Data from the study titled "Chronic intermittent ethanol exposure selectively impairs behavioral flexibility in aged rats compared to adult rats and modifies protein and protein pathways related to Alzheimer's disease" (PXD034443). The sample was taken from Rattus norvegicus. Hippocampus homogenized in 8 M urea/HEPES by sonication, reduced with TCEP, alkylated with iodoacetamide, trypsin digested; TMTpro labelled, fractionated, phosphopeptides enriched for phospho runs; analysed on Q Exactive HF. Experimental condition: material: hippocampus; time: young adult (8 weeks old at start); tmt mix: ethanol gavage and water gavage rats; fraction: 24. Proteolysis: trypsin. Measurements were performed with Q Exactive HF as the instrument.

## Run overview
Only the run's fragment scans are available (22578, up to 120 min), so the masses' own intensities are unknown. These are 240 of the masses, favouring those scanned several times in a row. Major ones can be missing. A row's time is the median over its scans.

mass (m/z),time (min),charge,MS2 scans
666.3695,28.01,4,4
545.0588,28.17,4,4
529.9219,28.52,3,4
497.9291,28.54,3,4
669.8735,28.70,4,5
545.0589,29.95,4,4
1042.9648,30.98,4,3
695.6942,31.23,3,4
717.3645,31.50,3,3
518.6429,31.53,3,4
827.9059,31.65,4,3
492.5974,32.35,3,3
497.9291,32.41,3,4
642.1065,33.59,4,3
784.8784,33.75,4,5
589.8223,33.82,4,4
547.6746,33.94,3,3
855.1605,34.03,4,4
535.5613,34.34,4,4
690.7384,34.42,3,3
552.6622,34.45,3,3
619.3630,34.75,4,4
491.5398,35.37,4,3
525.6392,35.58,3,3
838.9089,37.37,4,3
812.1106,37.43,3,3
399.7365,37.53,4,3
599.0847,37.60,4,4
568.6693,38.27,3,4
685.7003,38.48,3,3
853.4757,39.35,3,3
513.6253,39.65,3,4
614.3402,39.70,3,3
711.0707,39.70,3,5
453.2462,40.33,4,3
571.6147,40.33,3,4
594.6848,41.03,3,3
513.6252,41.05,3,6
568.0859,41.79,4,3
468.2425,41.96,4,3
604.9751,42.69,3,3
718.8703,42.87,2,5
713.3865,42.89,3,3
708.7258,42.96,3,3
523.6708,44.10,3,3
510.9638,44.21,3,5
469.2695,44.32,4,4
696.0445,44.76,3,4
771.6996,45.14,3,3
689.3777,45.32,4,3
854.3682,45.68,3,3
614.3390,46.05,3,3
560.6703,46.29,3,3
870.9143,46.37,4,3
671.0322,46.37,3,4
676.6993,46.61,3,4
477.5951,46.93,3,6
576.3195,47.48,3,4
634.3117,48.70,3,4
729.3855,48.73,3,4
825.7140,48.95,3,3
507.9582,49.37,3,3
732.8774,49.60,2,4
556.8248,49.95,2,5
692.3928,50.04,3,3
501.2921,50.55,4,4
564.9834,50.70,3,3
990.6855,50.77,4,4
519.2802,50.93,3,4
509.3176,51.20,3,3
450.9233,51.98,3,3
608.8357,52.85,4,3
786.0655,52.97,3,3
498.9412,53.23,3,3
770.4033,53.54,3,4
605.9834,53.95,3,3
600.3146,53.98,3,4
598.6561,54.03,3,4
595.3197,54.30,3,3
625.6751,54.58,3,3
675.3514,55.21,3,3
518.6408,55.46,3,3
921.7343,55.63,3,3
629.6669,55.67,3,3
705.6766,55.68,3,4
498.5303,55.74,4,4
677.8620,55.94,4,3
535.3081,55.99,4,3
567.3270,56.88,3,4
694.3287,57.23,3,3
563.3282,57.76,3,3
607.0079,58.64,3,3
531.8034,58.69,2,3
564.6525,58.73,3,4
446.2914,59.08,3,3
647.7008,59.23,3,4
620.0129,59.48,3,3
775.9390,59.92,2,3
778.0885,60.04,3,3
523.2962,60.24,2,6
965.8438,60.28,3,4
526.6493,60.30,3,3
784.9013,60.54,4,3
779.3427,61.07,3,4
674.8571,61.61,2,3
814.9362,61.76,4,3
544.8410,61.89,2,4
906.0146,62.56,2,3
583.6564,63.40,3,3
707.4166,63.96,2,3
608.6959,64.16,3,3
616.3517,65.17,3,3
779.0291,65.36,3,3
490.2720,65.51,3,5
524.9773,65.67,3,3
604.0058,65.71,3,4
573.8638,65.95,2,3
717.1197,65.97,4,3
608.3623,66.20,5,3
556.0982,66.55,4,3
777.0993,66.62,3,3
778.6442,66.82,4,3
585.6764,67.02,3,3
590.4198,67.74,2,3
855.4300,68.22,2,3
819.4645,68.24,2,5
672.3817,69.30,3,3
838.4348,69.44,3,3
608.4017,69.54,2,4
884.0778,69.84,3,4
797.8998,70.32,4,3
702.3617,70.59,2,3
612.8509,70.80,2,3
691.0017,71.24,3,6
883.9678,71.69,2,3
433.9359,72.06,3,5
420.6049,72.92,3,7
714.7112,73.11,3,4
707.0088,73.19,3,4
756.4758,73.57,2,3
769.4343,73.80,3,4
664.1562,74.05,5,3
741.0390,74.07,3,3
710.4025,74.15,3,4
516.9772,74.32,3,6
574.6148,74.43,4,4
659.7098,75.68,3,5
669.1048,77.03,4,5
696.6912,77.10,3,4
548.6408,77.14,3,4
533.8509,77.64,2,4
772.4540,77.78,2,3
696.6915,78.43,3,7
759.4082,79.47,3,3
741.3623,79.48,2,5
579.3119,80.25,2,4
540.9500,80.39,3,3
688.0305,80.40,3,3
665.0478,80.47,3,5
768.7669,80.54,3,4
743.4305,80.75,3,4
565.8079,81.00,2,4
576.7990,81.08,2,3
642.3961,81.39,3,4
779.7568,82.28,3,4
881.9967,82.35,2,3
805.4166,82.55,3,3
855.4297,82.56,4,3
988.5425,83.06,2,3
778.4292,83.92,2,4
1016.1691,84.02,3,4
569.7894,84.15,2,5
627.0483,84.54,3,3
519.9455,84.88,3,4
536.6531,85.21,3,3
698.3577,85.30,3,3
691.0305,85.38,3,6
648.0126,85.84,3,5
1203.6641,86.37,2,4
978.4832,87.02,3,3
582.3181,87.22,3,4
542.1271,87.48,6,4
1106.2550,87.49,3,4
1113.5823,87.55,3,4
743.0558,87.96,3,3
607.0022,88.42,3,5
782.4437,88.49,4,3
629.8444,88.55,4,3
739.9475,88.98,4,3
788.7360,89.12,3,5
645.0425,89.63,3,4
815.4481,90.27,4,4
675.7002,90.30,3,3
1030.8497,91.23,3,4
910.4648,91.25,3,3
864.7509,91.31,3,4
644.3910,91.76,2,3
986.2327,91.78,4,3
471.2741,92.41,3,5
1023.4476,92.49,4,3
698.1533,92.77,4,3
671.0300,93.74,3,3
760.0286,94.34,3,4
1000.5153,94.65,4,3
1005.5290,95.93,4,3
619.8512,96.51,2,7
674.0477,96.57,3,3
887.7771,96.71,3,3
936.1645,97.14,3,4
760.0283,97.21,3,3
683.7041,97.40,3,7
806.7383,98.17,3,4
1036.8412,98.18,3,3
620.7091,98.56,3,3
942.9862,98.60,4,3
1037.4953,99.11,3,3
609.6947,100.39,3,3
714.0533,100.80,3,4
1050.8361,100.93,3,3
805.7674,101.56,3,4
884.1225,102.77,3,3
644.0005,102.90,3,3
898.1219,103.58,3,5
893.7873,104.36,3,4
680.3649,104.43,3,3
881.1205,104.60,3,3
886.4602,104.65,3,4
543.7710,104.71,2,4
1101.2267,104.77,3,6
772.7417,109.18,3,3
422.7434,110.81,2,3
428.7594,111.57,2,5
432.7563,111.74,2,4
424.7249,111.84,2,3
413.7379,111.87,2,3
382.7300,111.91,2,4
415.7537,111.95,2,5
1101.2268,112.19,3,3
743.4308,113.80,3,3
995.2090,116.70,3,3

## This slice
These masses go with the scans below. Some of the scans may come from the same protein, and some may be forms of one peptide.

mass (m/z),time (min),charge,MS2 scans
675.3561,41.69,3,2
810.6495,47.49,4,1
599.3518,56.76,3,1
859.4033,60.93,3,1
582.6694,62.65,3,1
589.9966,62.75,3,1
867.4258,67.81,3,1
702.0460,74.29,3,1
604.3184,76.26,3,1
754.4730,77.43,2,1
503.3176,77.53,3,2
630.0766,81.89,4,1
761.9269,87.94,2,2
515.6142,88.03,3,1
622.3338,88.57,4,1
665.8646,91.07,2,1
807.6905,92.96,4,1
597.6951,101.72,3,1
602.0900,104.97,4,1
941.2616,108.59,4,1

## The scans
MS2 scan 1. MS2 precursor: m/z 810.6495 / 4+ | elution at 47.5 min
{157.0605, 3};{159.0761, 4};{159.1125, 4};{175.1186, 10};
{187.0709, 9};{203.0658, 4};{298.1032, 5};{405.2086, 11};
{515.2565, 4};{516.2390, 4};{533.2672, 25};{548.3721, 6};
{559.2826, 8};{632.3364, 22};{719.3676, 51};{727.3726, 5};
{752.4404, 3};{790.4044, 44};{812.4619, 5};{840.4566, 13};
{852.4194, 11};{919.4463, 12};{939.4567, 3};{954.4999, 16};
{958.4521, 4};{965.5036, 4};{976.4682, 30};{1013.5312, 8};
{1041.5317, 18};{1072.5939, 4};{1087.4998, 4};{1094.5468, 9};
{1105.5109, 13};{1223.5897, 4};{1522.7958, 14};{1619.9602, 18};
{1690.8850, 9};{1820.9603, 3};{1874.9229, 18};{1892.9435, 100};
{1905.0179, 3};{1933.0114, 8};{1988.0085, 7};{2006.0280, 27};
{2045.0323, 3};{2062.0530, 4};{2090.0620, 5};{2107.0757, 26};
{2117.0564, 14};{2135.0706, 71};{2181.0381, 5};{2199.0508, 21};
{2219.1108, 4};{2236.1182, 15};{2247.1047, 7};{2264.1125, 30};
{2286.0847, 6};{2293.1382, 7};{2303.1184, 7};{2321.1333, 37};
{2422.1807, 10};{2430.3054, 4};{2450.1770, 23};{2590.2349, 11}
Explained peaks:
* 159.0761 = int. GT
* 175.1186 = y1
* 187.0709 = int. EG
* 203.0658 = b2
* 405.2086 = y3
* 515.2565 = y4-H2O
* 516.2390 = y4-NH3
* 533.2672 = y4
* 559.2826 = b5
* 632.3364 = y5
* 719.3676 = y6
* 727.3726 = b7
* 790.4044 = y7
* 812.4619 = a8
* 840.4566 = b8
* 919.4463 = y8
* 954.4999 = b9
* 958.4521 = y9-H2O
* 976.4682 = y9
* 1013.5312 = a10
* 1041.5317 = b10
* 1087.4998 = y10-H2O
* 1105.5109 = y10
* 1522.7958 = b14
* 1874.9229 = b18-H2O
* 1892.9435 = b18
* 1988.0085 = b19-H2O
* 2006.0280 = b19
* 2107.0757 = a20
* 2117.0564 = b20-H2O
* 2135.0706 = b20
* 2181.0381 = y20-H2O
* 2199.0508 = y20
* 2236.1182 = a21
* 2247.1047 = b21-NH3
* 2264.1125 = b21
* 2286.0847 = y21
* 2293.1382 = a22
* 2303.1184 = b22-H2O
* 2321.1333 = b22
* 2422.1807 = a23
* 2450.1770 = b23
* 2590.2349 = b25-H2O
Putative IDs:
1) SDSLRPALNSPVERPGTDLEEGEASVQTER - almost certain
Source protein: E3 ubiquitin-protein ligase AMFR (Amfr, A0A0G2K437)

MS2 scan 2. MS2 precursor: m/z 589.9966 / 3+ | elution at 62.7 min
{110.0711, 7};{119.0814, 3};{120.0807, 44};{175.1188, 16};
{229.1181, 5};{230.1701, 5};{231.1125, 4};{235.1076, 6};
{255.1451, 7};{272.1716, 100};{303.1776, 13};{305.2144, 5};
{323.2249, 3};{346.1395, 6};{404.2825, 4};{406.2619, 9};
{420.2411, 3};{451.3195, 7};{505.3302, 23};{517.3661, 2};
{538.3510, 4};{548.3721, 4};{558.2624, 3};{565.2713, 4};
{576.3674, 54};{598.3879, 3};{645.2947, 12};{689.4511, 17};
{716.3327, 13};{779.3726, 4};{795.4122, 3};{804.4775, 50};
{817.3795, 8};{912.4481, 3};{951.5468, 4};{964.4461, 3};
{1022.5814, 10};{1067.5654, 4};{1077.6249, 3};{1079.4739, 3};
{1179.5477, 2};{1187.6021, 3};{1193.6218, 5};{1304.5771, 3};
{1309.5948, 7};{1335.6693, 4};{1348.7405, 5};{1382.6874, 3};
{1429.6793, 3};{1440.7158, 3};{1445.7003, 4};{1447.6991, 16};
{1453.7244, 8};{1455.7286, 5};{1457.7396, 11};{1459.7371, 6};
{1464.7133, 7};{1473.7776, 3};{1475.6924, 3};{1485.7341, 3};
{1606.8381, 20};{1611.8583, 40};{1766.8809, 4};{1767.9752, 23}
Explained peaks: none made
Putative IDs: unassigned

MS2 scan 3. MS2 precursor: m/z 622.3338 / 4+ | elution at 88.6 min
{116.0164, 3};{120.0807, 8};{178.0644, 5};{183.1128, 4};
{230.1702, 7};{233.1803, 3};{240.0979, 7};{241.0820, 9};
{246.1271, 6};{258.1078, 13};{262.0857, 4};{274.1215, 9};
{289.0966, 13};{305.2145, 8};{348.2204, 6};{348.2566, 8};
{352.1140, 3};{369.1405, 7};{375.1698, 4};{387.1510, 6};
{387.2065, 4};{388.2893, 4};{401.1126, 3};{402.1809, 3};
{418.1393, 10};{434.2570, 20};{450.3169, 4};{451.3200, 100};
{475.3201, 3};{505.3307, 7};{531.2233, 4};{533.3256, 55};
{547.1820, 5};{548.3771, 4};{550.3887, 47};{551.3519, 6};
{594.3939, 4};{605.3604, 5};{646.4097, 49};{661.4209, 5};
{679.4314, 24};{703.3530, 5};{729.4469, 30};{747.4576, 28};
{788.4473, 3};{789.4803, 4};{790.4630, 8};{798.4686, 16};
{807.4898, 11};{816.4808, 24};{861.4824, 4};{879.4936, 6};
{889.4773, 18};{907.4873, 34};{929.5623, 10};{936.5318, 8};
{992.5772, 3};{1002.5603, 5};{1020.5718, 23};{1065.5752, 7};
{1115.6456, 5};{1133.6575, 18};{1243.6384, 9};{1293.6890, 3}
Explained peaks:
* 240.0979 = int. QE-H2O
* 246.1271 = int. C(cam)I-CO
* 258.1078 = int. QE
* 262.0857 = int. TC(cam)
* 274.1215 = int. C(cam)I
* 289.0966 = int. C(cam)Q
* 305.2145 = whole tag
* 369.1405 = int. QEE-H2O
* 375.1698 = int. LTC(cam)
* 387.1510 = int. QEE
* 387.2065 = int. C(cam)IL
* 402.1809 = int. LC(cam)Q
* 418.1393 = int. C(cam)QE
* 434.2570 = b1
* 451.3200 = y1
* 505.3307 = a2
* 531.2233 = int. LC(cam)QE
* 533.3256 = b2
* 547.1820 = int. C(cam)QEE
* 550.3887 = y2
* 646.4097 = b3
* 661.4209 = y3-H2O
* 679.4314 = y3
* 729.4469 = b4-H2O
* 747.4576 = b4
* 789.4803 = y4-H2O
* 790.4630 = y4-NH3
* 807.4898 = y4
* 879.4936 = a5
* 889.4773 = b5-H2O
* 907.4873 = b5
* 936.5318 = y5
* 992.5772 = a6
* 1002.5603 = b6-H2O
* 1020.5718 = b6
* 1065.5752 = y6
* 1115.6456 = b7-H2O
* 1133.6575 = b7
* 1293.6890 = b8
Putative IDs:
1) (tmtpro)-EVLTC(cam)ILC(cam)QEEQEVK(tmtpro) - almost certain
Source protein: E3 ubiquitin-protein ligase (Ubr1, D5MTG9)

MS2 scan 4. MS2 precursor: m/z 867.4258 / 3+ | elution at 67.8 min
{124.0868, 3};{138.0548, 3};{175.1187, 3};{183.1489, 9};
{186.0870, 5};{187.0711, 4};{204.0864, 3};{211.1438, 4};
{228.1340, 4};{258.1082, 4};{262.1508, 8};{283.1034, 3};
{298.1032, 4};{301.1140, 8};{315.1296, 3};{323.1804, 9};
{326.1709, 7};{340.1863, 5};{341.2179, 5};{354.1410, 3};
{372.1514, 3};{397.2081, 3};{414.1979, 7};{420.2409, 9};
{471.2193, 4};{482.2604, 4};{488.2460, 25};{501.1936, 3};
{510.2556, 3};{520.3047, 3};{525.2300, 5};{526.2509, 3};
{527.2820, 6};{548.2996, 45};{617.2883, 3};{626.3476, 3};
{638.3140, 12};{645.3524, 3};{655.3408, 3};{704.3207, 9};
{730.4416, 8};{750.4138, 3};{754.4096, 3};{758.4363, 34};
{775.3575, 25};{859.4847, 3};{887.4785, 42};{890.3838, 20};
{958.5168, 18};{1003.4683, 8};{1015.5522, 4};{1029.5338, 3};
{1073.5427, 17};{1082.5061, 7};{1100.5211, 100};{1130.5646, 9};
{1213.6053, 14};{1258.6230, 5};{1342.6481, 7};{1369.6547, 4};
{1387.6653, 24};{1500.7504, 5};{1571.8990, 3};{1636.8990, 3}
Explained peaks:
* 175.1187 = y1
* 183.1489 = int. PL-CO
* 186.0870 = int. GQ
* 187.0711 = int. AD
* 211.1438 = int. PL
* 258.1082 = int. QE
* 262.1508 = y2
* 301.1140 = int. DGQ
* 315.1296 = int. GQE
* 326.1709 = int. PLD
* 340.1863 = int. PLE
* 372.1514 = int. ADGQ
* 397.2081 = int. PLDA
* 420.2409 = b1
* 471.2193 = y4-NH3
* 488.2460 = y4
* 520.3047 = a2
* 526.2509 = int. PLEAD
* 548.2996 = b2
* 617.2883 = y5
* 645.3524 = b3
* 704.3207 = y6
* 730.4416 = a4
* 758.4363 = b4
* 775.3575 = y7
* 859.4847 = a5
* 887.4785 = b5
* 890.3838 = y8
* 958.5168 = b6
* 1003.4683 = y9
* 1073.5427 = b7
* 1082.5061 = y10-H2O
* 1100.5211 = y10
* 1130.5646 = b8
* 1213.6053 = y11
* 1258.6230 = b9
* 1342.6481 = y12
* 1369.6547 = b10-H2O
* 1387.6653 = b10
* 1500.7504 = b11
Putative IDs:
1) (tmtpro)-DQPLEADGQELPLDASEPESR - almost certain
Source protein: Calcium/calmodulin-dependent protein kinase kinase 2 (Camkk2, O88831)

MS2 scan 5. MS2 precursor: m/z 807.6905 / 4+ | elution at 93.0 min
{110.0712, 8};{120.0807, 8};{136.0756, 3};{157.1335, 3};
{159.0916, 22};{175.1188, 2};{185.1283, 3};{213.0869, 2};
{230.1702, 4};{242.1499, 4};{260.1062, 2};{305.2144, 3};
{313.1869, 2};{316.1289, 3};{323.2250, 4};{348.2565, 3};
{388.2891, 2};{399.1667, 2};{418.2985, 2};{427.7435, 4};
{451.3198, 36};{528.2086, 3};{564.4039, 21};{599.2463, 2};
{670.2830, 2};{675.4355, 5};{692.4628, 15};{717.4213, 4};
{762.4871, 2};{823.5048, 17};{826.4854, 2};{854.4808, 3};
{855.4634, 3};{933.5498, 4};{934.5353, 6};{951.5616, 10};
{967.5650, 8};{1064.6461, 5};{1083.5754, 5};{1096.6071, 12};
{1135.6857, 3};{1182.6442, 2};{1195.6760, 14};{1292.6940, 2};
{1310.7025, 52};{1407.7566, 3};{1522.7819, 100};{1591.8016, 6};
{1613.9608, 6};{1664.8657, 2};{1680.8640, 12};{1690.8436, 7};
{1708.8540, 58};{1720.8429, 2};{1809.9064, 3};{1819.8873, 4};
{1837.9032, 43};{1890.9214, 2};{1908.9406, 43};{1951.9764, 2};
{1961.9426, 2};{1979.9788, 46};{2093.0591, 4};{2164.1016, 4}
Explained peaks:
* 110.0712 = immonium H
* 157.1335 = int. AI-CO
* 159.0916 = immonium W
* 185.1283 = int. AI
* 213.0869 = int. DP
* 242.1499 = int. IQ
* 260.1062 = int. QM
* 305.2144 = whole tag
* 313.1869 = int. AIQ
* 316.1289 = int. WE
* 399.1667 = int. PDW
* 427.7435 = b5^2
* 451.3198 = y1
* 528.2086 = int. PDWE
* 564.4039 = y2
* 599.2463 = int. PDWEA
* 670.2830 = int. PDWEAA
* 675.4355 = y3-NH3
* 692.4628 = y3
* 717.4213 = b4
* 823.5048 = y4
* 826.4854 = a5
* 854.4808 = b5
* 934.5353 = y5-NH3
* 951.5616 = y5
* 967.5650 = b6
* 1064.6461 = y6
* 1096.6071 = b7
* 1135.6857 = y7
* 1195.6760 = b8
* 1292.6940 = b9-H2O
* 1310.7025 = b9
* 1407.7566 = b10
* 1522.7819 = b11
* 1680.8640 = a12
* 1690.8436 = b12-H2O
* 1708.8540 = b12
* 1809.9064 = a13
* 1819.8873 = b13-H2O
* 1837.9032 = b13
* 1890.9214 = b14-H2O
* 1908.9406 = b14
* 1951.9764 = a15
* 1979.9788 = b15
* 2093.0591 = b16
* 2164.1016 = b17
Putative IDs:
1) (tmtpro)-QVGQHIEVDPDWEAAIAIQMQLK(tmtpro) - almost certain
Source protein: E3 ubiquitin-protein ligase (Ubr1, D5MTG9)

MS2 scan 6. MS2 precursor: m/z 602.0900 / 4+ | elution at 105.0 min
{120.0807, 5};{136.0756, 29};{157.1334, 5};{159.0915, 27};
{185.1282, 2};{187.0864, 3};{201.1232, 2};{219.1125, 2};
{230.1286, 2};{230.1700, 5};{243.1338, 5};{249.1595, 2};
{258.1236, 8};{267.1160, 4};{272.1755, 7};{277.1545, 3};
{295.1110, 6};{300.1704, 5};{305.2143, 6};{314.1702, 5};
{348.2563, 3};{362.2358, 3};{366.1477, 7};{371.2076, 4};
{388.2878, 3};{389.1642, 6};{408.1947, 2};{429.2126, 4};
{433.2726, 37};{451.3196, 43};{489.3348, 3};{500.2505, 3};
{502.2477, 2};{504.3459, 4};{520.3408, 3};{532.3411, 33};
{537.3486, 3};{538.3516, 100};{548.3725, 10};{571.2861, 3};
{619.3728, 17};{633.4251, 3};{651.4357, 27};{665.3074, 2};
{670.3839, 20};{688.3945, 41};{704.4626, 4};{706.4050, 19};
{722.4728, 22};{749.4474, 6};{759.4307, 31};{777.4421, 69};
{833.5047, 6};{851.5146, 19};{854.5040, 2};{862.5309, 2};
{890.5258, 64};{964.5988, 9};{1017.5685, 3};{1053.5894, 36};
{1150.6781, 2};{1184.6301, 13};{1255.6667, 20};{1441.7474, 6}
Explained peaks:
* 136.0756 = immonium Y
* 157.1334 = int. AL-CO
* 159.0915 = immonium W
* 185.1282 = int. AL
* 201.1232 = int. LS
* 230.1286 = int. AW-CO
* 243.1338 = int. LE
* 249.1595 = int. LY-CO
* 258.1236 = int. AW
* 267.1160 = int. YM-CO
* 272.1755 = int. WL-CO
* 277.1545 = int. LY
* 295.1110 = int. YM
* 300.1704 = int. WL
* 305.2143 = whole tag
* 314.1702 = int. LEA
* 362.2358 = b1
* 366.1477 = int. YMA
* 371.2076 = int. AWL
* 389.1642 = int. MAW
* 408.1947 = int. LYM
* 429.2126 = int. WLE
* 433.2726 = b2
* 451.3196 = y1
* 500.2505 = int. AWLE
* 502.2477 = int. MAWL
* 504.3459 = a3
* 520.3408 = y2-H2O
* 532.3411 = b3
* 538.3516 = y2
* 619.3728 = b4
* 633.4251 = y3-H2O
* 651.4357 = y3
* 688.3945 = b5-H2O
* 704.4626 = y4-H2O
* 706.4050 = b5
* 722.4728 = y4
* 749.4474 = a6
* 759.4307 = b6-H2O
* 777.4421 = b6
* 833.5047 = y5-H2O
* 851.5146 = y5
* 862.5309 = a7
* 890.5258 = b7
* 964.5988 = y6
* 1053.5894 = b8
* 1150.6781 = y7
* 1184.6301 = b9
* 1255.6667 = b10
* 1441.7474 = b11
Putative IDs:
1) (tmtpro)-GAVSSALYMAWLEALSK(tmtpro) - almost certain
Source protein: Solute carrier family 12 member 2 (Slc12a2, E9PTX9)

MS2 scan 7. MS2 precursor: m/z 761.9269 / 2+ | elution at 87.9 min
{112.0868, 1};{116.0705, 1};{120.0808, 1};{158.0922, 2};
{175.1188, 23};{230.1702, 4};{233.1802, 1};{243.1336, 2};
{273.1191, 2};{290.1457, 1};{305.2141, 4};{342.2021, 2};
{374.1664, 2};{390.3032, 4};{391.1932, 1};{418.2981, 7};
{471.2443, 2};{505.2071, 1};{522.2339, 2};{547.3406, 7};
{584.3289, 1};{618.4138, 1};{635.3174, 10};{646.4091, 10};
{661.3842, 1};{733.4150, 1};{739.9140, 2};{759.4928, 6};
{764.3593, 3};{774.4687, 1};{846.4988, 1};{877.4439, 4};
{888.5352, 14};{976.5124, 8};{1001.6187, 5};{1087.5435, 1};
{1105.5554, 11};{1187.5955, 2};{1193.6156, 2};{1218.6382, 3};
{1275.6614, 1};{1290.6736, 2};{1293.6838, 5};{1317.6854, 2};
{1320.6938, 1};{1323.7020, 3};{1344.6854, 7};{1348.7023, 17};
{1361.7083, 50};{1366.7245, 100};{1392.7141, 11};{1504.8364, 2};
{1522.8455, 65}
Explained peaks:
* 112.0868 = immonium R-NH3
* 158.0922 = y1-NH3
* 175.1188 = y1
* 273.1191 = y2-NH3
* 290.1457 = y2
* 305.2141 = whole tag
* 342.2021 = int. EVI
* 374.1664 = y3-NH3
* 390.3032 = a1
* 391.1932 = y3
* 418.2981 = b1
* 471.2443 = int. EVIE
* 505.2071 = y4-NH3
* 522.2339 = y4
* 547.3406 = b2
* 618.4138 = a3
* 635.3174 = y5
* 646.4091 = b3
* 759.4928 = b4
* 764.3593 = y6
* 877.4439 = y7
* 888.5352 = b5
* 976.5124 = y8
* 1001.6187 = b6
* 1087.5435 = y9-H2O
* 1105.5554 = y9
* 1522.8455 = p
Putative IDs:
1) (tmtpro)-IEVIEIMTDR - almost certain
Source protein: Heterogeneous nuclear ribonucleoprotein A1 (Hnrnpa1, P04256)

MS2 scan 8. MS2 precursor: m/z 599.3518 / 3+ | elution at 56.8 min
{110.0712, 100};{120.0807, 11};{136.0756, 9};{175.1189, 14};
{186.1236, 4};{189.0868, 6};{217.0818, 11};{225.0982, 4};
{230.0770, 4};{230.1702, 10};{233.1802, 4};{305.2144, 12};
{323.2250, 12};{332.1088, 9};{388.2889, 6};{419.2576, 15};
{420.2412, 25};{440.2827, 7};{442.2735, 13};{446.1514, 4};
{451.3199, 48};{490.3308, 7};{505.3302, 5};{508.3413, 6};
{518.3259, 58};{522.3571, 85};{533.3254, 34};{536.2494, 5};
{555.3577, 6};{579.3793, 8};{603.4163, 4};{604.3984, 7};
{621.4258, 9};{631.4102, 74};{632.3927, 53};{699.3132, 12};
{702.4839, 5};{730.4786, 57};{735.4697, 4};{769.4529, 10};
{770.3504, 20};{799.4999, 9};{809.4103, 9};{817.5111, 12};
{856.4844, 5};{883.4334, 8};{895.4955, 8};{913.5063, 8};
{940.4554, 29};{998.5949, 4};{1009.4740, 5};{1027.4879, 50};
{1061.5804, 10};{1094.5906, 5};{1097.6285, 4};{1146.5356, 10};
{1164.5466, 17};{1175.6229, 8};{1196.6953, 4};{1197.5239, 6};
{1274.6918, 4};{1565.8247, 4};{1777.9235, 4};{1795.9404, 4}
Explained peaks:
* 189.0868 = int. SE-CO
* 217.0818 = int. SE
* 230.0770 = int. DN
* 305.2144 = whole tag
* 332.1088 = int. SED
* 419.2576 = b1
* 446.1514 = int. SEDN
* 451.3199 = y1
* 490.3308 = a2
* 505.3302 = y2-NH3
* 518.3259 = b2
* 522.3571 = y2
* 603.4163 = a3
* 604.3984 = y3-NH3
* 621.4258 = y3
* 631.4102 = b3
* 702.4839 = a4
* 730.4786 = b4
* 735.4697 = y4
* 799.4999 = b5-H2O
* 817.5111 = b5
* 1061.5804 = b7
* 1175.6229 = b8
* 1274.6918 = b9
Putative IDs:
1) (tmtpro)-NVLVSEDNVAK(tmtpro) - almost certain
Source protein: Tyrosine-protein kinase CSK (Csk, P32577)
Likely interfering peptide: (tmtpro)-DIVHSGLAYTMER (3+, m/z 599.32): y1 175.1189, b2 533.3254, y4 536.2494, b3 632.3927, y5 699.3132, b4 769.4529, y6 770.3504, b5 856.4844, y7 883.4334, b6 913.5063, y8 940.4554, y9 1027.4879, b8 1097.6285, y10 1164.5466

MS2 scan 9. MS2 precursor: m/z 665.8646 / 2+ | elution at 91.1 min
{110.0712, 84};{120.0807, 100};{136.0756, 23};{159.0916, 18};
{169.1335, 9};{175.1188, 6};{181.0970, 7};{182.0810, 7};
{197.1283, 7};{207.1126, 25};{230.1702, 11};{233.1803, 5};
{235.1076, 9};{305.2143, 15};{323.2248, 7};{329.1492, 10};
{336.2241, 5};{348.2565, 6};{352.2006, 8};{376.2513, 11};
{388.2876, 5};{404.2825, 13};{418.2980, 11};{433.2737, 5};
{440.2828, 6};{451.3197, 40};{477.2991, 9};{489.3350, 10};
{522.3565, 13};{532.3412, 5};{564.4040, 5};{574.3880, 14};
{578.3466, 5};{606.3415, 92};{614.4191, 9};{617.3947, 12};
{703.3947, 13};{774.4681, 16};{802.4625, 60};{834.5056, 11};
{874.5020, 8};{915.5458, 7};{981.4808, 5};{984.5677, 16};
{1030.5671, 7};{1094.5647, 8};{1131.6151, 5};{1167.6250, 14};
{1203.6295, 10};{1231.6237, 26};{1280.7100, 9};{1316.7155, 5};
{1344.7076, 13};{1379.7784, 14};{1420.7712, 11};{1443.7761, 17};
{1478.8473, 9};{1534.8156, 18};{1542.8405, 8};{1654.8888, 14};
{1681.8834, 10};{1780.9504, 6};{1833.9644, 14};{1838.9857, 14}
Explained peaks:
* 120.0807 = immonium F
* 136.0756 = immonium Y
* 182.0810 = y1
* 305.2143 = whole tag
* 329.1492 = y2
* 348.2565 = a1
* 376.2513 = b1
* 477.2991 = b2
* 578.3466 = a3
* 606.3415 = b3
* 703.3947 = b4
* 774.4681 = a5
* 802.4625 = b5
* 915.5458 = b6
* 984.5677 = b7-H2O
Putative IDs:
1) (tmtpro)-ATEPVISFY - almost certain
Source protein: Adenylate kinase isoenzyme 1 (Ak1, P39069)

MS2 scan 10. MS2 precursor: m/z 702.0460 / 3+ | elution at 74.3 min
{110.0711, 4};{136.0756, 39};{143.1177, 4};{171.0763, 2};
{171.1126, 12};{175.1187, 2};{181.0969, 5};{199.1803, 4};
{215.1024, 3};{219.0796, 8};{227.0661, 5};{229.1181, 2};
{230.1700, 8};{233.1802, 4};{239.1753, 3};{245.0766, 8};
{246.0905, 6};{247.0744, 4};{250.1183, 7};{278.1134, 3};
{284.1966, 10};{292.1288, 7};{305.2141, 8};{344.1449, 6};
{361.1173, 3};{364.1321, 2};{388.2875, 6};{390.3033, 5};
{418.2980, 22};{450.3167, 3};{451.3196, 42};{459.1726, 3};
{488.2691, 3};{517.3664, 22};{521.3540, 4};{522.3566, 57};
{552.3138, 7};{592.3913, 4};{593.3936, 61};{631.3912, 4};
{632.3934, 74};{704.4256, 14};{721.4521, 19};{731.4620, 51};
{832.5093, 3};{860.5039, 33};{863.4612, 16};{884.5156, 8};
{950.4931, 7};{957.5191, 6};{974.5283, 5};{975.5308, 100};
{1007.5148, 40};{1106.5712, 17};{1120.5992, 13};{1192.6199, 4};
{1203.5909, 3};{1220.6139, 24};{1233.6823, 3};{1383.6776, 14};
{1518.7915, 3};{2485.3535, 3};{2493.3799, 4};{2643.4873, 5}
Explained peaks:
* 136.0756 = immonium Y
* 215.1024 = int. VD
* 219.0796 = int. DM-CO
* 227.0661 = int. ED-H2O
* 229.1181 = int. VE
* 245.0766 = int. ED
* 246.0905 = int. MN
* 247.0744 = int. DM
* 250.1183 = int. NY-CO
* 278.1134 = int. NY
* 292.1288 = int. YQ
* 305.2141 = whole tag
* 344.1449 = int. DVE
* 361.1173 = int. DMN
* 390.3033 = a1
* 418.2980 = b1
* 451.3196 = y1
* 459.1726 = int. DVED
* 517.3664 = b2
* 522.3566 = y2
* 593.3936 = y3
* 632.3934 = b3
* 704.4256 = y4-NH3
* 721.4521 = y4
* 731.4620 = b4
* 832.5093 = a5
* 860.5039 = b5
* 884.5156 = y5
* 957.5191 = b6-H2O
* 975.5308 = b6
* 1106.5712 = b7
* 1192.6199 = a8
* 1203.5909 = b8-NH3
* 1220.6139 = b8
* 1383.6776 = b9
Putative IDs:
1) (tmtpro)-LVDVEDMNYQAAK(tmtpro) - almost certain
Source protein: Long-chain-fatty-acid--CoA ligase 1 (Acsl1, P18163)

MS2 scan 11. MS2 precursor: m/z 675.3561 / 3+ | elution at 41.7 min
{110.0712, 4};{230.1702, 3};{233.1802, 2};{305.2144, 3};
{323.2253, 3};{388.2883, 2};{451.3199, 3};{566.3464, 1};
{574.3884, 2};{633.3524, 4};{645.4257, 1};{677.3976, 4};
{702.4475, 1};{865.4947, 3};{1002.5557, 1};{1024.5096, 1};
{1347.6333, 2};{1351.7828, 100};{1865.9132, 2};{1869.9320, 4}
Explained peaks:
* 110.0712 = immonium H
* 305.2144 = whole tag
* 451.3199 = y1
* 566.3464 = y2
* 574.3884 = b3
* 645.4257 = b4
* 702.4475 = b5
* 865.4947 = y5
* 1002.5557 = y6
Putative IDs:
1) (tmtpro)-VAVAGC(cam)C(cam)HGELDK(tmtpro) - highly likely
Source protein: Lariat debranching enzyme (Dbr1, A6I2E0)

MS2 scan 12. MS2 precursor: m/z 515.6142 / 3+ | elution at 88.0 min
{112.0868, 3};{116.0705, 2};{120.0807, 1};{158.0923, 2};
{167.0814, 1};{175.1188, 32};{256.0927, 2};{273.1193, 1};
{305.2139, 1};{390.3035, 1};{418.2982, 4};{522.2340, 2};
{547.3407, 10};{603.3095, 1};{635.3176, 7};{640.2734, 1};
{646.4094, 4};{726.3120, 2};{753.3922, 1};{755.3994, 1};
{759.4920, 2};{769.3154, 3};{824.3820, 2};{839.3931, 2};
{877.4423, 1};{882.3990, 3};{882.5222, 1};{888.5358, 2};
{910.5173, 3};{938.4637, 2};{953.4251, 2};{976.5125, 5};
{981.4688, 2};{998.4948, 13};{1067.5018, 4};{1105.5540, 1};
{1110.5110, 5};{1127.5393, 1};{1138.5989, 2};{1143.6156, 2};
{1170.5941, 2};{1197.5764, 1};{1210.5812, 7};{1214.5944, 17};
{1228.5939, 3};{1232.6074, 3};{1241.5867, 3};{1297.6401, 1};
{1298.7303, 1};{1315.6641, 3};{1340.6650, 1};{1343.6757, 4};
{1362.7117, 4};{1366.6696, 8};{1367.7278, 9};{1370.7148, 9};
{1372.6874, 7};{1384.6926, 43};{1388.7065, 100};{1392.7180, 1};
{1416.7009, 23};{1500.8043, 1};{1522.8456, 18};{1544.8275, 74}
Relative to scan 7, this peptide measures about 21.98 Da heavier. The peaks in common include that scan's b1, b2, b3, b4, y1, y4 and y5. Shifted by that mass: scan 7's b5 to 910.5173, y8 to 998.4948, y9 to 1127.5393.
Explained peaks:
* 112.0868 = immonium R-NH3
* 158.0923 = y1-NH3
* 175.1188 = y1
* 273.1193 = y2-NH3
* 305.2139 = whole tag
* 390.3035 = a1
* 418.2982 = b1
* 522.2340 = y4
* 547.3407 = b2
* 635.3176 = y5
* 646.4094 = b3
* 759.4920 = b4
* 769.3154 = y6-NH3
* 882.3990 = y7-NH3
* 882.5222 = a5
* 910.5173 = b5
* 981.4688 = y8-NH3
* 998.4948 = y8
* 1110.5110 = y9-NH3
* 1127.5393 = y9
* 1370.7148 = b9
* 1544.8275 = p
Putative IDs:
1) (tmtpro)-IEVIEIMTDR, carrying a sodium ion in place of a proton (+21.982 Da) at an undetermined site - highly likely
Source protein: Heterogeneous nuclear ribonucleoprotein A1 (Hnrnpa1, P04256)

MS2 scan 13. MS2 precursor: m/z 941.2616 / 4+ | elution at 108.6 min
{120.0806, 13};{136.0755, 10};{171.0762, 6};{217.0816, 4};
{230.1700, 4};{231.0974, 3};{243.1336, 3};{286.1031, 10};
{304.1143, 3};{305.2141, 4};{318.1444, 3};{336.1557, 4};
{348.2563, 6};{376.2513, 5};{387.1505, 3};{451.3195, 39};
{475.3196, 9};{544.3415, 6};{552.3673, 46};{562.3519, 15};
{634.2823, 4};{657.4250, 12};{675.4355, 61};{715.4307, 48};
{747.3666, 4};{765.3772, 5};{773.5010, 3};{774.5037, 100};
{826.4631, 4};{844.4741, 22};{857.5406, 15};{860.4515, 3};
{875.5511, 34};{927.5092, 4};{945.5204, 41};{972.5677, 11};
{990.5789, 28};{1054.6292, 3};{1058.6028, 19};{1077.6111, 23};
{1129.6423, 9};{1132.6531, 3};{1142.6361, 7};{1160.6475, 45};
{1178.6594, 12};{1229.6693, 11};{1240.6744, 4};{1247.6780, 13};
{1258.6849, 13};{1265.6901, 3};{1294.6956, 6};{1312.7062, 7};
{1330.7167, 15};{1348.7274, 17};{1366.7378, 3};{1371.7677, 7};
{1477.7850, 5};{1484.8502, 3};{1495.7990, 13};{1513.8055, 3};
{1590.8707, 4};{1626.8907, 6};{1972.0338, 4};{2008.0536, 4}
Explained peaks:
* 120.0806 = immonium F
* 136.0755 = immonium Y
* 217.0816 = int. TD
* 231.0974 = int. TE
* 243.1336 = int. IE
* 286.1031 = int. TDS-H2O
* 304.1143 = int. TDS
* 305.2141 = whole tag
* 318.1444 = int. STF-H2O
* 336.1557 = int. STF
* 348.2563 = a1
* 376.2513 = b1
* 451.3195 = y1
* 475.3196 = b2
* 544.3415 = b3-H2O
* 552.3673 = y2
* 562.3519 = b3
* 657.4250 = b4-H2O
* 675.4355 = b4
* 715.4307 = y3
* 774.5037 = b5
* 826.4631 = y4-H2O
* 844.4741 = y4
* 857.5406 = b6-H2O
* 875.5511 = b6
* 927.5092 = y5-H2O
* 945.5204 = y5
* 972.5677 = b7-H2O
* 990.5789 = b7
* 1058.6028 = y6
* 1077.6111 = b8
* 1129.6423 = y7
* 1160.6475 = b9-H2O
* 1178.6594 = b9
* 1240.6744 = y8-H2O
* 1247.6780 = b10-H2O
* 1258.6849 = y8
* 1265.6901 = b10
* 1348.7274 = b11-H2O
* 1366.7378 = b11
* 1371.7677 = y9
* 1484.8502 = y10
* 1495.7990 = b12-H2O
* 1513.8055 = b12
* 1626.8907 = b13
Putative IDs:
1) (tmtpro)-AVSLVTDSTSTFLSQTTYALIEAITEYTK(tmtpro) - almost certain
Source protein: Diablo IAP-binding mitochondrial protein (Diablo, A6J143)

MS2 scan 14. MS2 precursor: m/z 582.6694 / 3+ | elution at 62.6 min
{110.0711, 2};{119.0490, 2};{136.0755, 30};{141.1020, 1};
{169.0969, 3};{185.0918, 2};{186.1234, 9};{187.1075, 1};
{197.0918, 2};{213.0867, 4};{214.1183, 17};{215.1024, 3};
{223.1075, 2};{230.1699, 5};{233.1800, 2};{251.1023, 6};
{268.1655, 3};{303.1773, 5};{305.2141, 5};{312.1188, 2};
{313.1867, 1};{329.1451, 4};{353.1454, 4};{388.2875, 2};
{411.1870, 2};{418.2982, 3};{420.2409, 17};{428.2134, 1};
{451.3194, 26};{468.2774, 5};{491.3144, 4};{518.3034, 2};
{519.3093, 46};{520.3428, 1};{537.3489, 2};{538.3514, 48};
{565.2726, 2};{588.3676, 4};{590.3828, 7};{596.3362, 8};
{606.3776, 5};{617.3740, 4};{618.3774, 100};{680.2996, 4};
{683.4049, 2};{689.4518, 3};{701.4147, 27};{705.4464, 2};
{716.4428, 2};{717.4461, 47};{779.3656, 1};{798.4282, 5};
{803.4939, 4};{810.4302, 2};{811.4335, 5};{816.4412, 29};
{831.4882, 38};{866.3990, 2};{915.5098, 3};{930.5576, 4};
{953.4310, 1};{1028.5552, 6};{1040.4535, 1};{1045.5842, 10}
Explained peaks:
* 136.0755 = immonium Y
* 186.1234 = int. VN-CO
* 187.1075 = int. VD-CO
* 214.1183 = int. VN
* 215.1024 = int. VD
* 223.1075 = int. YS-CO
* 251.1023 = int. YS
* 305.2141 = whole tag
* 313.1867 = int. VVN
* 329.1451 = int. NVD
* 420.2409 = b1
* 428.2134 = int. VNVD
* 451.3194 = y1
* 491.3144 = a2
* 519.3093 = b2
* 520.3428 = y2-H2O
* 538.3514 = y2
* 590.3828 = a3
* 618.3774 = b3
* 683.4049 = y3-H2O
* 689.4518 = a4
* 701.4147 = y3
* 717.4461 = b4
* 798.4282 = y4-H2O
* 803.4939 = a5
* 816.4412 = y4
* 831.4882 = b5
* 915.5098 = y5
* 930.5576 = b6
* 1028.5552 = b7-NH3
* 1045.5842 = b7
Putative IDs:
1) (tmtpro)-DVVVNVDYSK(tmtpro) - almost certain
Source protein: Solute carrier family 12 member 2 (Slc12a2, E9PTX9)

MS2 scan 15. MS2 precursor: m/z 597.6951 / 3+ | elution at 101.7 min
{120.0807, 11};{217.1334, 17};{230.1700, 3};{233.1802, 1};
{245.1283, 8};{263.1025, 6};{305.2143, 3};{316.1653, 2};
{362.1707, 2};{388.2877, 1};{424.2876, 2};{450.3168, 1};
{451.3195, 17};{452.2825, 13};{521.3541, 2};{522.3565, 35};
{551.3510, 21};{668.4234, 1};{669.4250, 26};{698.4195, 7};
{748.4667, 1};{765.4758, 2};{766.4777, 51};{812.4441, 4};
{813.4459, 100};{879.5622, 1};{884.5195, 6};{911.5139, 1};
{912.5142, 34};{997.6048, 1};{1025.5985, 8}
Explained peaks:
* 120.0807 = immonium F
* 217.1334 = int. PF-CO
* 245.1283 = int. PF
* 263.1025 = int. FD
* 305.2143 = whole tag
* 316.1653 = int. PFA
* 362.1707 = int. VFD
* 424.2876 = a1
* 451.3195 = y1
* 452.2825 = b1
* 522.3565 = y2
* 551.3510 = b2
* 669.4250 = y3
* 698.4195 = b3
* 748.4667 = y4-H2O
* 766.4777 = y4
* 813.4459 = b4
* 879.5622 = y5
* 884.5195 = a5
* 912.5142 = b5
* 997.6048 = a6
* 1025.5985 = b6
Putative IDs:
1) (tmtpro)-FVFDVLPFAK(tmtpro) - almost certain
Source protein: UDP-N-acetylhexosamine pyrophosphorylase-like protein 1 (Uap1l1, B5DEH4)

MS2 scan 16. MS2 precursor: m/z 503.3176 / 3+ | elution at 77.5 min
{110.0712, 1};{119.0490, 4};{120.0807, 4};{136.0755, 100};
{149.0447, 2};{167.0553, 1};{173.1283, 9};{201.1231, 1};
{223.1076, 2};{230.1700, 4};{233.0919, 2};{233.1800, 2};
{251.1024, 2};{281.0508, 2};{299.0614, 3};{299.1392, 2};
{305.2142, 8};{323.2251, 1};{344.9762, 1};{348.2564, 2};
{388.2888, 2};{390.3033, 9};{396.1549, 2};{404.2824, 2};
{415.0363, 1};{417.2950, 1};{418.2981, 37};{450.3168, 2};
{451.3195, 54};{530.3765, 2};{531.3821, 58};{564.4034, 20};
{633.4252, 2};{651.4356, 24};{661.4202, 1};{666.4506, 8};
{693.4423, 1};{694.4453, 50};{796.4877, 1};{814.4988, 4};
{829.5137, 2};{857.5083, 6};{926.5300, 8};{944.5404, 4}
Explained peaks:
* 136.0755 = immonium Y
* 173.1283 = int. SL-CO
* 201.1231 = int. SL
* 223.1076 = int. YS-CO
* 233.0919 = int. YS-H2O
* 251.1024 = int. YS
* 305.2142 = whole tag
* 390.3033 = a1
* 418.2981 = b1
* 451.3195 = y1
* 564.4034 = y2
* 633.4252 = y3-H2O
* 651.4356 = y3
* 666.4506 = a3
* 694.4453 = b3
* 796.4877 = y4-H2O
* 814.4988 = y4
* 829.5137 = a4
* 857.5083 = b4
* 926.5300 = b5-H2O
* 944.5404 = b5
Putative IDs:
1) (tmtpro)-IYIYSLK(tmtpro) - highly likely
2) (tmtpro)-IIYYSLK(tmtpro) - less likely
The order of two neighbouring residues is in doubt.
Source protein: non-specific serine/threonine protein kinase (Lrrk1, D3ZRJ7)

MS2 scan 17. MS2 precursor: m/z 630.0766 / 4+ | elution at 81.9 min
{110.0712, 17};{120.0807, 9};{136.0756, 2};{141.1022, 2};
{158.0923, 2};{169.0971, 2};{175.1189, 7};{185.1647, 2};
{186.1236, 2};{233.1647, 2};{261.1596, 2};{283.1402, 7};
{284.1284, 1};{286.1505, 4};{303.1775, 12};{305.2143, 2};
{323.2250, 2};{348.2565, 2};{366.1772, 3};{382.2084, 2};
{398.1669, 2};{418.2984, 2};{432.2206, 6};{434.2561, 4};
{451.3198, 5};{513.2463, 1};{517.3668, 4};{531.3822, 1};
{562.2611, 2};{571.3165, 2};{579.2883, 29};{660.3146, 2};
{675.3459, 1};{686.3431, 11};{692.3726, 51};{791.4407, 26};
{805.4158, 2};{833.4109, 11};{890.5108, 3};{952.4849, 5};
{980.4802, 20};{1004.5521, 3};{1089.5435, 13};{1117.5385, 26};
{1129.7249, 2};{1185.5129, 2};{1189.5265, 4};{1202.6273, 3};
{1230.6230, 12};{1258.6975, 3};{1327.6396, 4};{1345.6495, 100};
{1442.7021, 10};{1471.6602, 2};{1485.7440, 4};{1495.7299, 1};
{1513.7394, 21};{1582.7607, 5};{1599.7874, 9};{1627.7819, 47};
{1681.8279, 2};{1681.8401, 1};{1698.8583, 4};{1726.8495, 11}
Explained peaks:
* 110.0712 = immonium H
* 120.0807 = immonium F
* 141.1022 = int. PA-CO
* 158.0923 = y1-NH3
* 169.0971 = int. PA
* 175.1189 = y1
* 233.1647 = int. LF-CO
* 261.1596 = int. LF
* 283.1402 = int. PAN
* 286.1505 = y2-NH3
* 303.1775 = y2
* 305.2143 = whole tag
* 366.1772 = int. HLD
* 382.2084 = int. PANV
* 398.1669 = int. DPAN
* 432.2206 = y3
* 434.2561 = b1
* 513.2463 = int. FHLD
* 562.2611 = y4-NH3
* 571.3165 = b2
* 579.2883 = y4
* 675.3459 = y5-NH3
* 686.3431 = b3
* 692.3726 = y5
* 791.4407 = y6
* 805.4158 = a4
* 833.4109 = b4
* 890.5108 = y7
* 952.4849 = a5
* 980.4802 = b5
* 1004.5521 = y8
* 1089.5435 = a6
* 1117.5385 = b6
* 1202.6273 = a7
* 1230.6230 = b7
* 1327.6396 = b8-H2O
* 1345.6495 = b8
* 1442.7021 = b9
* 1485.7440 = a10
* 1495.7299 = b10-H2O
* 1513.7394 = b10
* 1599.7874 = a11
* 1627.7819 = b11
* 1698.8583 = a12
* 1726.8495 = b12
Putative IDs:
1) (tmtpro)-EHDFFHLDPANVVLFEQR - almost certain
Source protein: UDP-N-acetylhexosamine pyrophosphorylase-like protein 1 (Uap1l1, B5DEH4)

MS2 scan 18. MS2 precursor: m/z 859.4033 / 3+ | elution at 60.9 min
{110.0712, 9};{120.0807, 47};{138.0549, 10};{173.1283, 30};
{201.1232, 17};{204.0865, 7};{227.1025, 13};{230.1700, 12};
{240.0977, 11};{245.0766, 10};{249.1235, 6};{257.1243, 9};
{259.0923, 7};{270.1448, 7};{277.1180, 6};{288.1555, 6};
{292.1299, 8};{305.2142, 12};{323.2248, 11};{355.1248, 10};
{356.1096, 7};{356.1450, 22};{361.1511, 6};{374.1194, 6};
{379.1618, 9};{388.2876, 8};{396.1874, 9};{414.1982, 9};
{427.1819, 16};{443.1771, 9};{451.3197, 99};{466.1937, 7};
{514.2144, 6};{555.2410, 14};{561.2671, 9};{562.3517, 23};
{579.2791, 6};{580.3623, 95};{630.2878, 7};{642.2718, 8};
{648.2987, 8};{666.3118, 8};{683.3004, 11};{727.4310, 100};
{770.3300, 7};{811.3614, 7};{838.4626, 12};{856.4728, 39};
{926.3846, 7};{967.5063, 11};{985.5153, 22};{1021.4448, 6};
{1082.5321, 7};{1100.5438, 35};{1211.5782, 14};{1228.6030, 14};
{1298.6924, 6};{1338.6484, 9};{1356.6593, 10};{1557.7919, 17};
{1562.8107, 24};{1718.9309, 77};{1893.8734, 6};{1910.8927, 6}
Explained peaks:
* 120.0807 = immonium F
* 173.1283 = a2
* 201.1232 = b2
* 227.1025 = int. PE
* 245.0766 = int. DE
* 249.1235 = int. EF-CO
* 257.1243 = int. QQ
* 259.0923 = int. EE
* 270.1448 = b3-H2O
* 277.1180 = int. EF
* 288.1555 = b3
* 292.1299 = int. SGF
* 305.2142 = whole tag
* 356.1096 = int. DEE-H2O
* 356.1450 = int. PEE
* 374.1194 = int. DEE
* 379.1618 = int. SSGF
* 414.1982 = b5-H2O
* 427.1819 = int. PEEA
* 443.1771 = int. SPEE
* 451.3197 = y1
* 555.2410 = int. PEEAQ
* 561.2671 = b6-H2O
* 562.3517 = y2-H2O
* 579.2791 = b6
* 580.3623 = y2
* 648.2987 = b7-H2O
* 666.3118 = b7
* 683.3004 = int. PEEAQQ
* 727.4310 = y3
* 838.4626 = y4-H2O
* 856.4728 = y4
* 967.5063 = y5-H2O
* 985.5153 = y5
* 1021.4448 = b10
* 1082.5321 = y6-H2O
* 1100.5438 = y6
* 1211.5782 = y7-NH3
* 1228.6030 = y7
* 1338.6484 = y8-H2O
* 1356.6593 = y8
* 1893.8734 = y13-NH3
* 1910.8927 = y13
Putative IDs:
1) SLSSGFSPEEAQQQDEEFEK(tmtpro) - almost certain
Source protein: Tankyrase 1 binding protein 1 (Tnks1bp1, D3ZF26)

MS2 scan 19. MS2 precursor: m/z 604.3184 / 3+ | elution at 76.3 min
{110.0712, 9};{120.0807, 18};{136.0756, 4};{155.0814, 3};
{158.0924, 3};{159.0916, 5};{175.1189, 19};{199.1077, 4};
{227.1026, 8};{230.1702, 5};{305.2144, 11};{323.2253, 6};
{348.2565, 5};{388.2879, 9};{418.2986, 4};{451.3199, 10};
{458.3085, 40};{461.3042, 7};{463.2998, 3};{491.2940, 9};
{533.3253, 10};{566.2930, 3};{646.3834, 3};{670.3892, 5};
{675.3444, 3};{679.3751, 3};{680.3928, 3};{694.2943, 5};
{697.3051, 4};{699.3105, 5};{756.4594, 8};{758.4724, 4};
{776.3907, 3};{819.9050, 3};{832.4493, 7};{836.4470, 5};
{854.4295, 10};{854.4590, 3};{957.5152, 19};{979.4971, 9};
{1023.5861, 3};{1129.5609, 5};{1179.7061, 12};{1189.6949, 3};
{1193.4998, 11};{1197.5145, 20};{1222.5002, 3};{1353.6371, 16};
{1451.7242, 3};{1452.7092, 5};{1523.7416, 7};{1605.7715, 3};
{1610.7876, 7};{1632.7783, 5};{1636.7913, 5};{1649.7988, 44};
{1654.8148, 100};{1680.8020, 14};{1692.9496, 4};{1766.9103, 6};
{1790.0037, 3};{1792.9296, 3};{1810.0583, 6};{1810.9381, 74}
Explained peaks:
* 158.0924 = y1-NH3
* 159.0916 = immonium W
* 175.1189 = y1
* 305.2144 = whole tag
* 458.3085 = y4
* 461.3042 = b2
* 646.3834 = b4
* 670.3892 = y6
* 854.4295 = b6
* 957.5152 = y8
* 1353.6371 = b10
* 1523.7416 = b12
* 1810.9381 = p
Putative IDs:
1) (tmtpro)-GVGQADWTPDLGLR + a sodium ion in place of a proton (+21.982 Da) (site open) - highly likely
Source protein: Tankyrase 1 binding protein 1 (Tnks1bp1, D3ZF26)

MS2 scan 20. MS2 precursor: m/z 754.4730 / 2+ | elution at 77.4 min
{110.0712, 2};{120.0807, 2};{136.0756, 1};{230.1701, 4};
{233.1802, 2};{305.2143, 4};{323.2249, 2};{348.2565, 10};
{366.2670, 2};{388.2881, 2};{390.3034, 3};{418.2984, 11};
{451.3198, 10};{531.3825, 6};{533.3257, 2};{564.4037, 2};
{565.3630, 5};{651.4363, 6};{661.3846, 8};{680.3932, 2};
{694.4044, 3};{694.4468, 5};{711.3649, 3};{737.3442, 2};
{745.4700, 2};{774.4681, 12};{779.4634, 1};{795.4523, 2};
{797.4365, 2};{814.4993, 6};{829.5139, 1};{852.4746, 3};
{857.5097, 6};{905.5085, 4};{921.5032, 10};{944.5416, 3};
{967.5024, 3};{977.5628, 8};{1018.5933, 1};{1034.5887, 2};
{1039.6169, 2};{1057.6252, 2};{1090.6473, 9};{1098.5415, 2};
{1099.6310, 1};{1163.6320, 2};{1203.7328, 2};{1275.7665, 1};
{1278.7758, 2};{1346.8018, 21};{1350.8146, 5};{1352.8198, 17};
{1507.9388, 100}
The same neutral mass as scan 16, in a different charge state and at about the same time. Recurring here: that scan's b1, b3, b4, b5, y1, y2, y3 and y4.
Explained peaks:
* 136.0756 = immonium Y
* 305.2143 = whole tag
* 390.3034 = a1
* 418.2984 = b1
* 451.3198 = y1
* 564.4037 = y2
* 651.4363 = y3
* 694.4468 = b3
* 745.4700 = p-H2O^2
* 814.4993 = y4
* 829.5139 = a4
* 857.5097 = b4
* 944.5416 = b5
* 1039.6169 = b6-H2O
* 1057.6252 = b6
* 1090.6473 = y6
* 1507.9388 = p
Putative IDs:
1) (tmtpro)-IYIYSLK(tmtpro) - about even
2) (tmtpro)-IIYYSLK(tmtpro) - about even
The order of two neighbouring residues is in doubt.
Source protein: non-specific serine/threonine protein kinase (Lrrk1, D3ZRJ7), if the peptide is right
Likely interfering peptide: (tmtpro)-IDQLM(ox)IEMDGTENK(tmtpro) (3+, m/z 754.39): b2 533.3257, y2 565.3630, b3 661.3846, y3 694.4044, b4 774.4681, y4 795.4523, y5 852.4746, b5 921.5032, y6 967.5024, b6 1034.5887, y7 1098.5415, b7 1163.6320

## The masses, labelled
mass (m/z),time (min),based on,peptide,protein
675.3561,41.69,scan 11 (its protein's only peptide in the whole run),(tmtpro)-VAVAGC(cam)C(cam)HGELDK(tmtpro),Dbr1 (rests on one peptide)
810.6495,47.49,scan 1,SDSLRPALNSPVERPGTDLEEGEASVQTER,Amfr
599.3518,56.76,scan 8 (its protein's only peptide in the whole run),(tmtpro)-NVLVSEDNVAK(tmtpro),Csk (rests on one peptide)
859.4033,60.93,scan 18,SLSSGFSPEEAQQQDEEFEK(tmtpro),Tnks1bp1
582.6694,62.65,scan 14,(tmtpro)-DVVVNVDYSK(tmtpro),Slc12a2
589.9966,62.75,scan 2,unknown,-
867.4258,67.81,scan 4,(tmtpro)-DQPLEADGQELPLDASEPESR,Camkk2
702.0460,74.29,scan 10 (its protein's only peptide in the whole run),(tmtpro)-LVDVEDMNYQAAK(tmtpro),Acsl1 (rests on one peptide)
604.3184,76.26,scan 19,(tmtpro)-GVGQADWTPDLGLR + a sodium ion in place of a proton (+21.982 Da) (site open),Tnks1bp1
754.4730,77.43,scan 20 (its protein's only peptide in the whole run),(tmtpro)-IYIYSLK(tmtpro) (uncertain),"Lrrk1, if the peptide is right (rests on one peptide)"
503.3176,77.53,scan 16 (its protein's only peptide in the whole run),(tmtpro)-IYIYSLK(tmtpro),Lrrk1 (rests on one peptide)
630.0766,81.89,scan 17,(tmtpro)-EHDFFHLDPANVVLFEQR,Uap1l1
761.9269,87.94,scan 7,(tmtpro)-IEVIEIMTDR,Hnrnpa1
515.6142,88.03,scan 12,(tmtpro)-IEVIEIMTDR + a sodium ion in place of a proton (+21.982 Da) (site open),Hnrnpa1
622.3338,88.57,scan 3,(tmtpro)-EVLTC(cam)ILC(cam)QEEQEVK(tmtpro),Ubr1
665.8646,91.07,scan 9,(tmtpro)-ATEPVISFY,Ak1
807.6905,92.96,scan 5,(tmtpro)-QVGQHIEVDPDWEAAIAIQMQLK(tmtpro),Ubr1
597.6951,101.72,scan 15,(tmtpro)-FVFDVLPFAK(tmtpro),Uap1l1
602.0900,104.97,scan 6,(tmtpro)-GAVSSALYMAWLEALSK(tmtpro),Slc12a2
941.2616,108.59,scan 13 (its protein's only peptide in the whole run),(tmtpro)-AVSLVTDSTSTFLSQTTYALIEAITEYTK(tmtpro),Diablo (rests on one peptide)

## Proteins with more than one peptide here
- Scans 3 and 5: 2 peptides of E3 ubiquitin-protein ligase (Ubr1, D5MTG9). These scans cover residues 521-543 and 1097-1111 of its 1757 residues.
- Scans 6 and 14: 2 peptides of Solute carrier family 12 member 2 (Slc12a2, E9PTX9). These scans cover residues 940-949 and 1167-1183 of its 1203 residues.
- Scans 15 and 17: 2 peptides of UDP-N-acetylhexosamine pyrophosphorylase-like protein 1 (Uap1l1, B5DEH4). These scans cover residues 183-200 and 384-393 of its 507 residues.
- Scans 18 and 19: 2 peptides of Tankyrase 1 binding protein 1 (Tnks1bp1, D3ZF26). These scans cover residues 968-987 and 1253-1266 of its 1705 residues.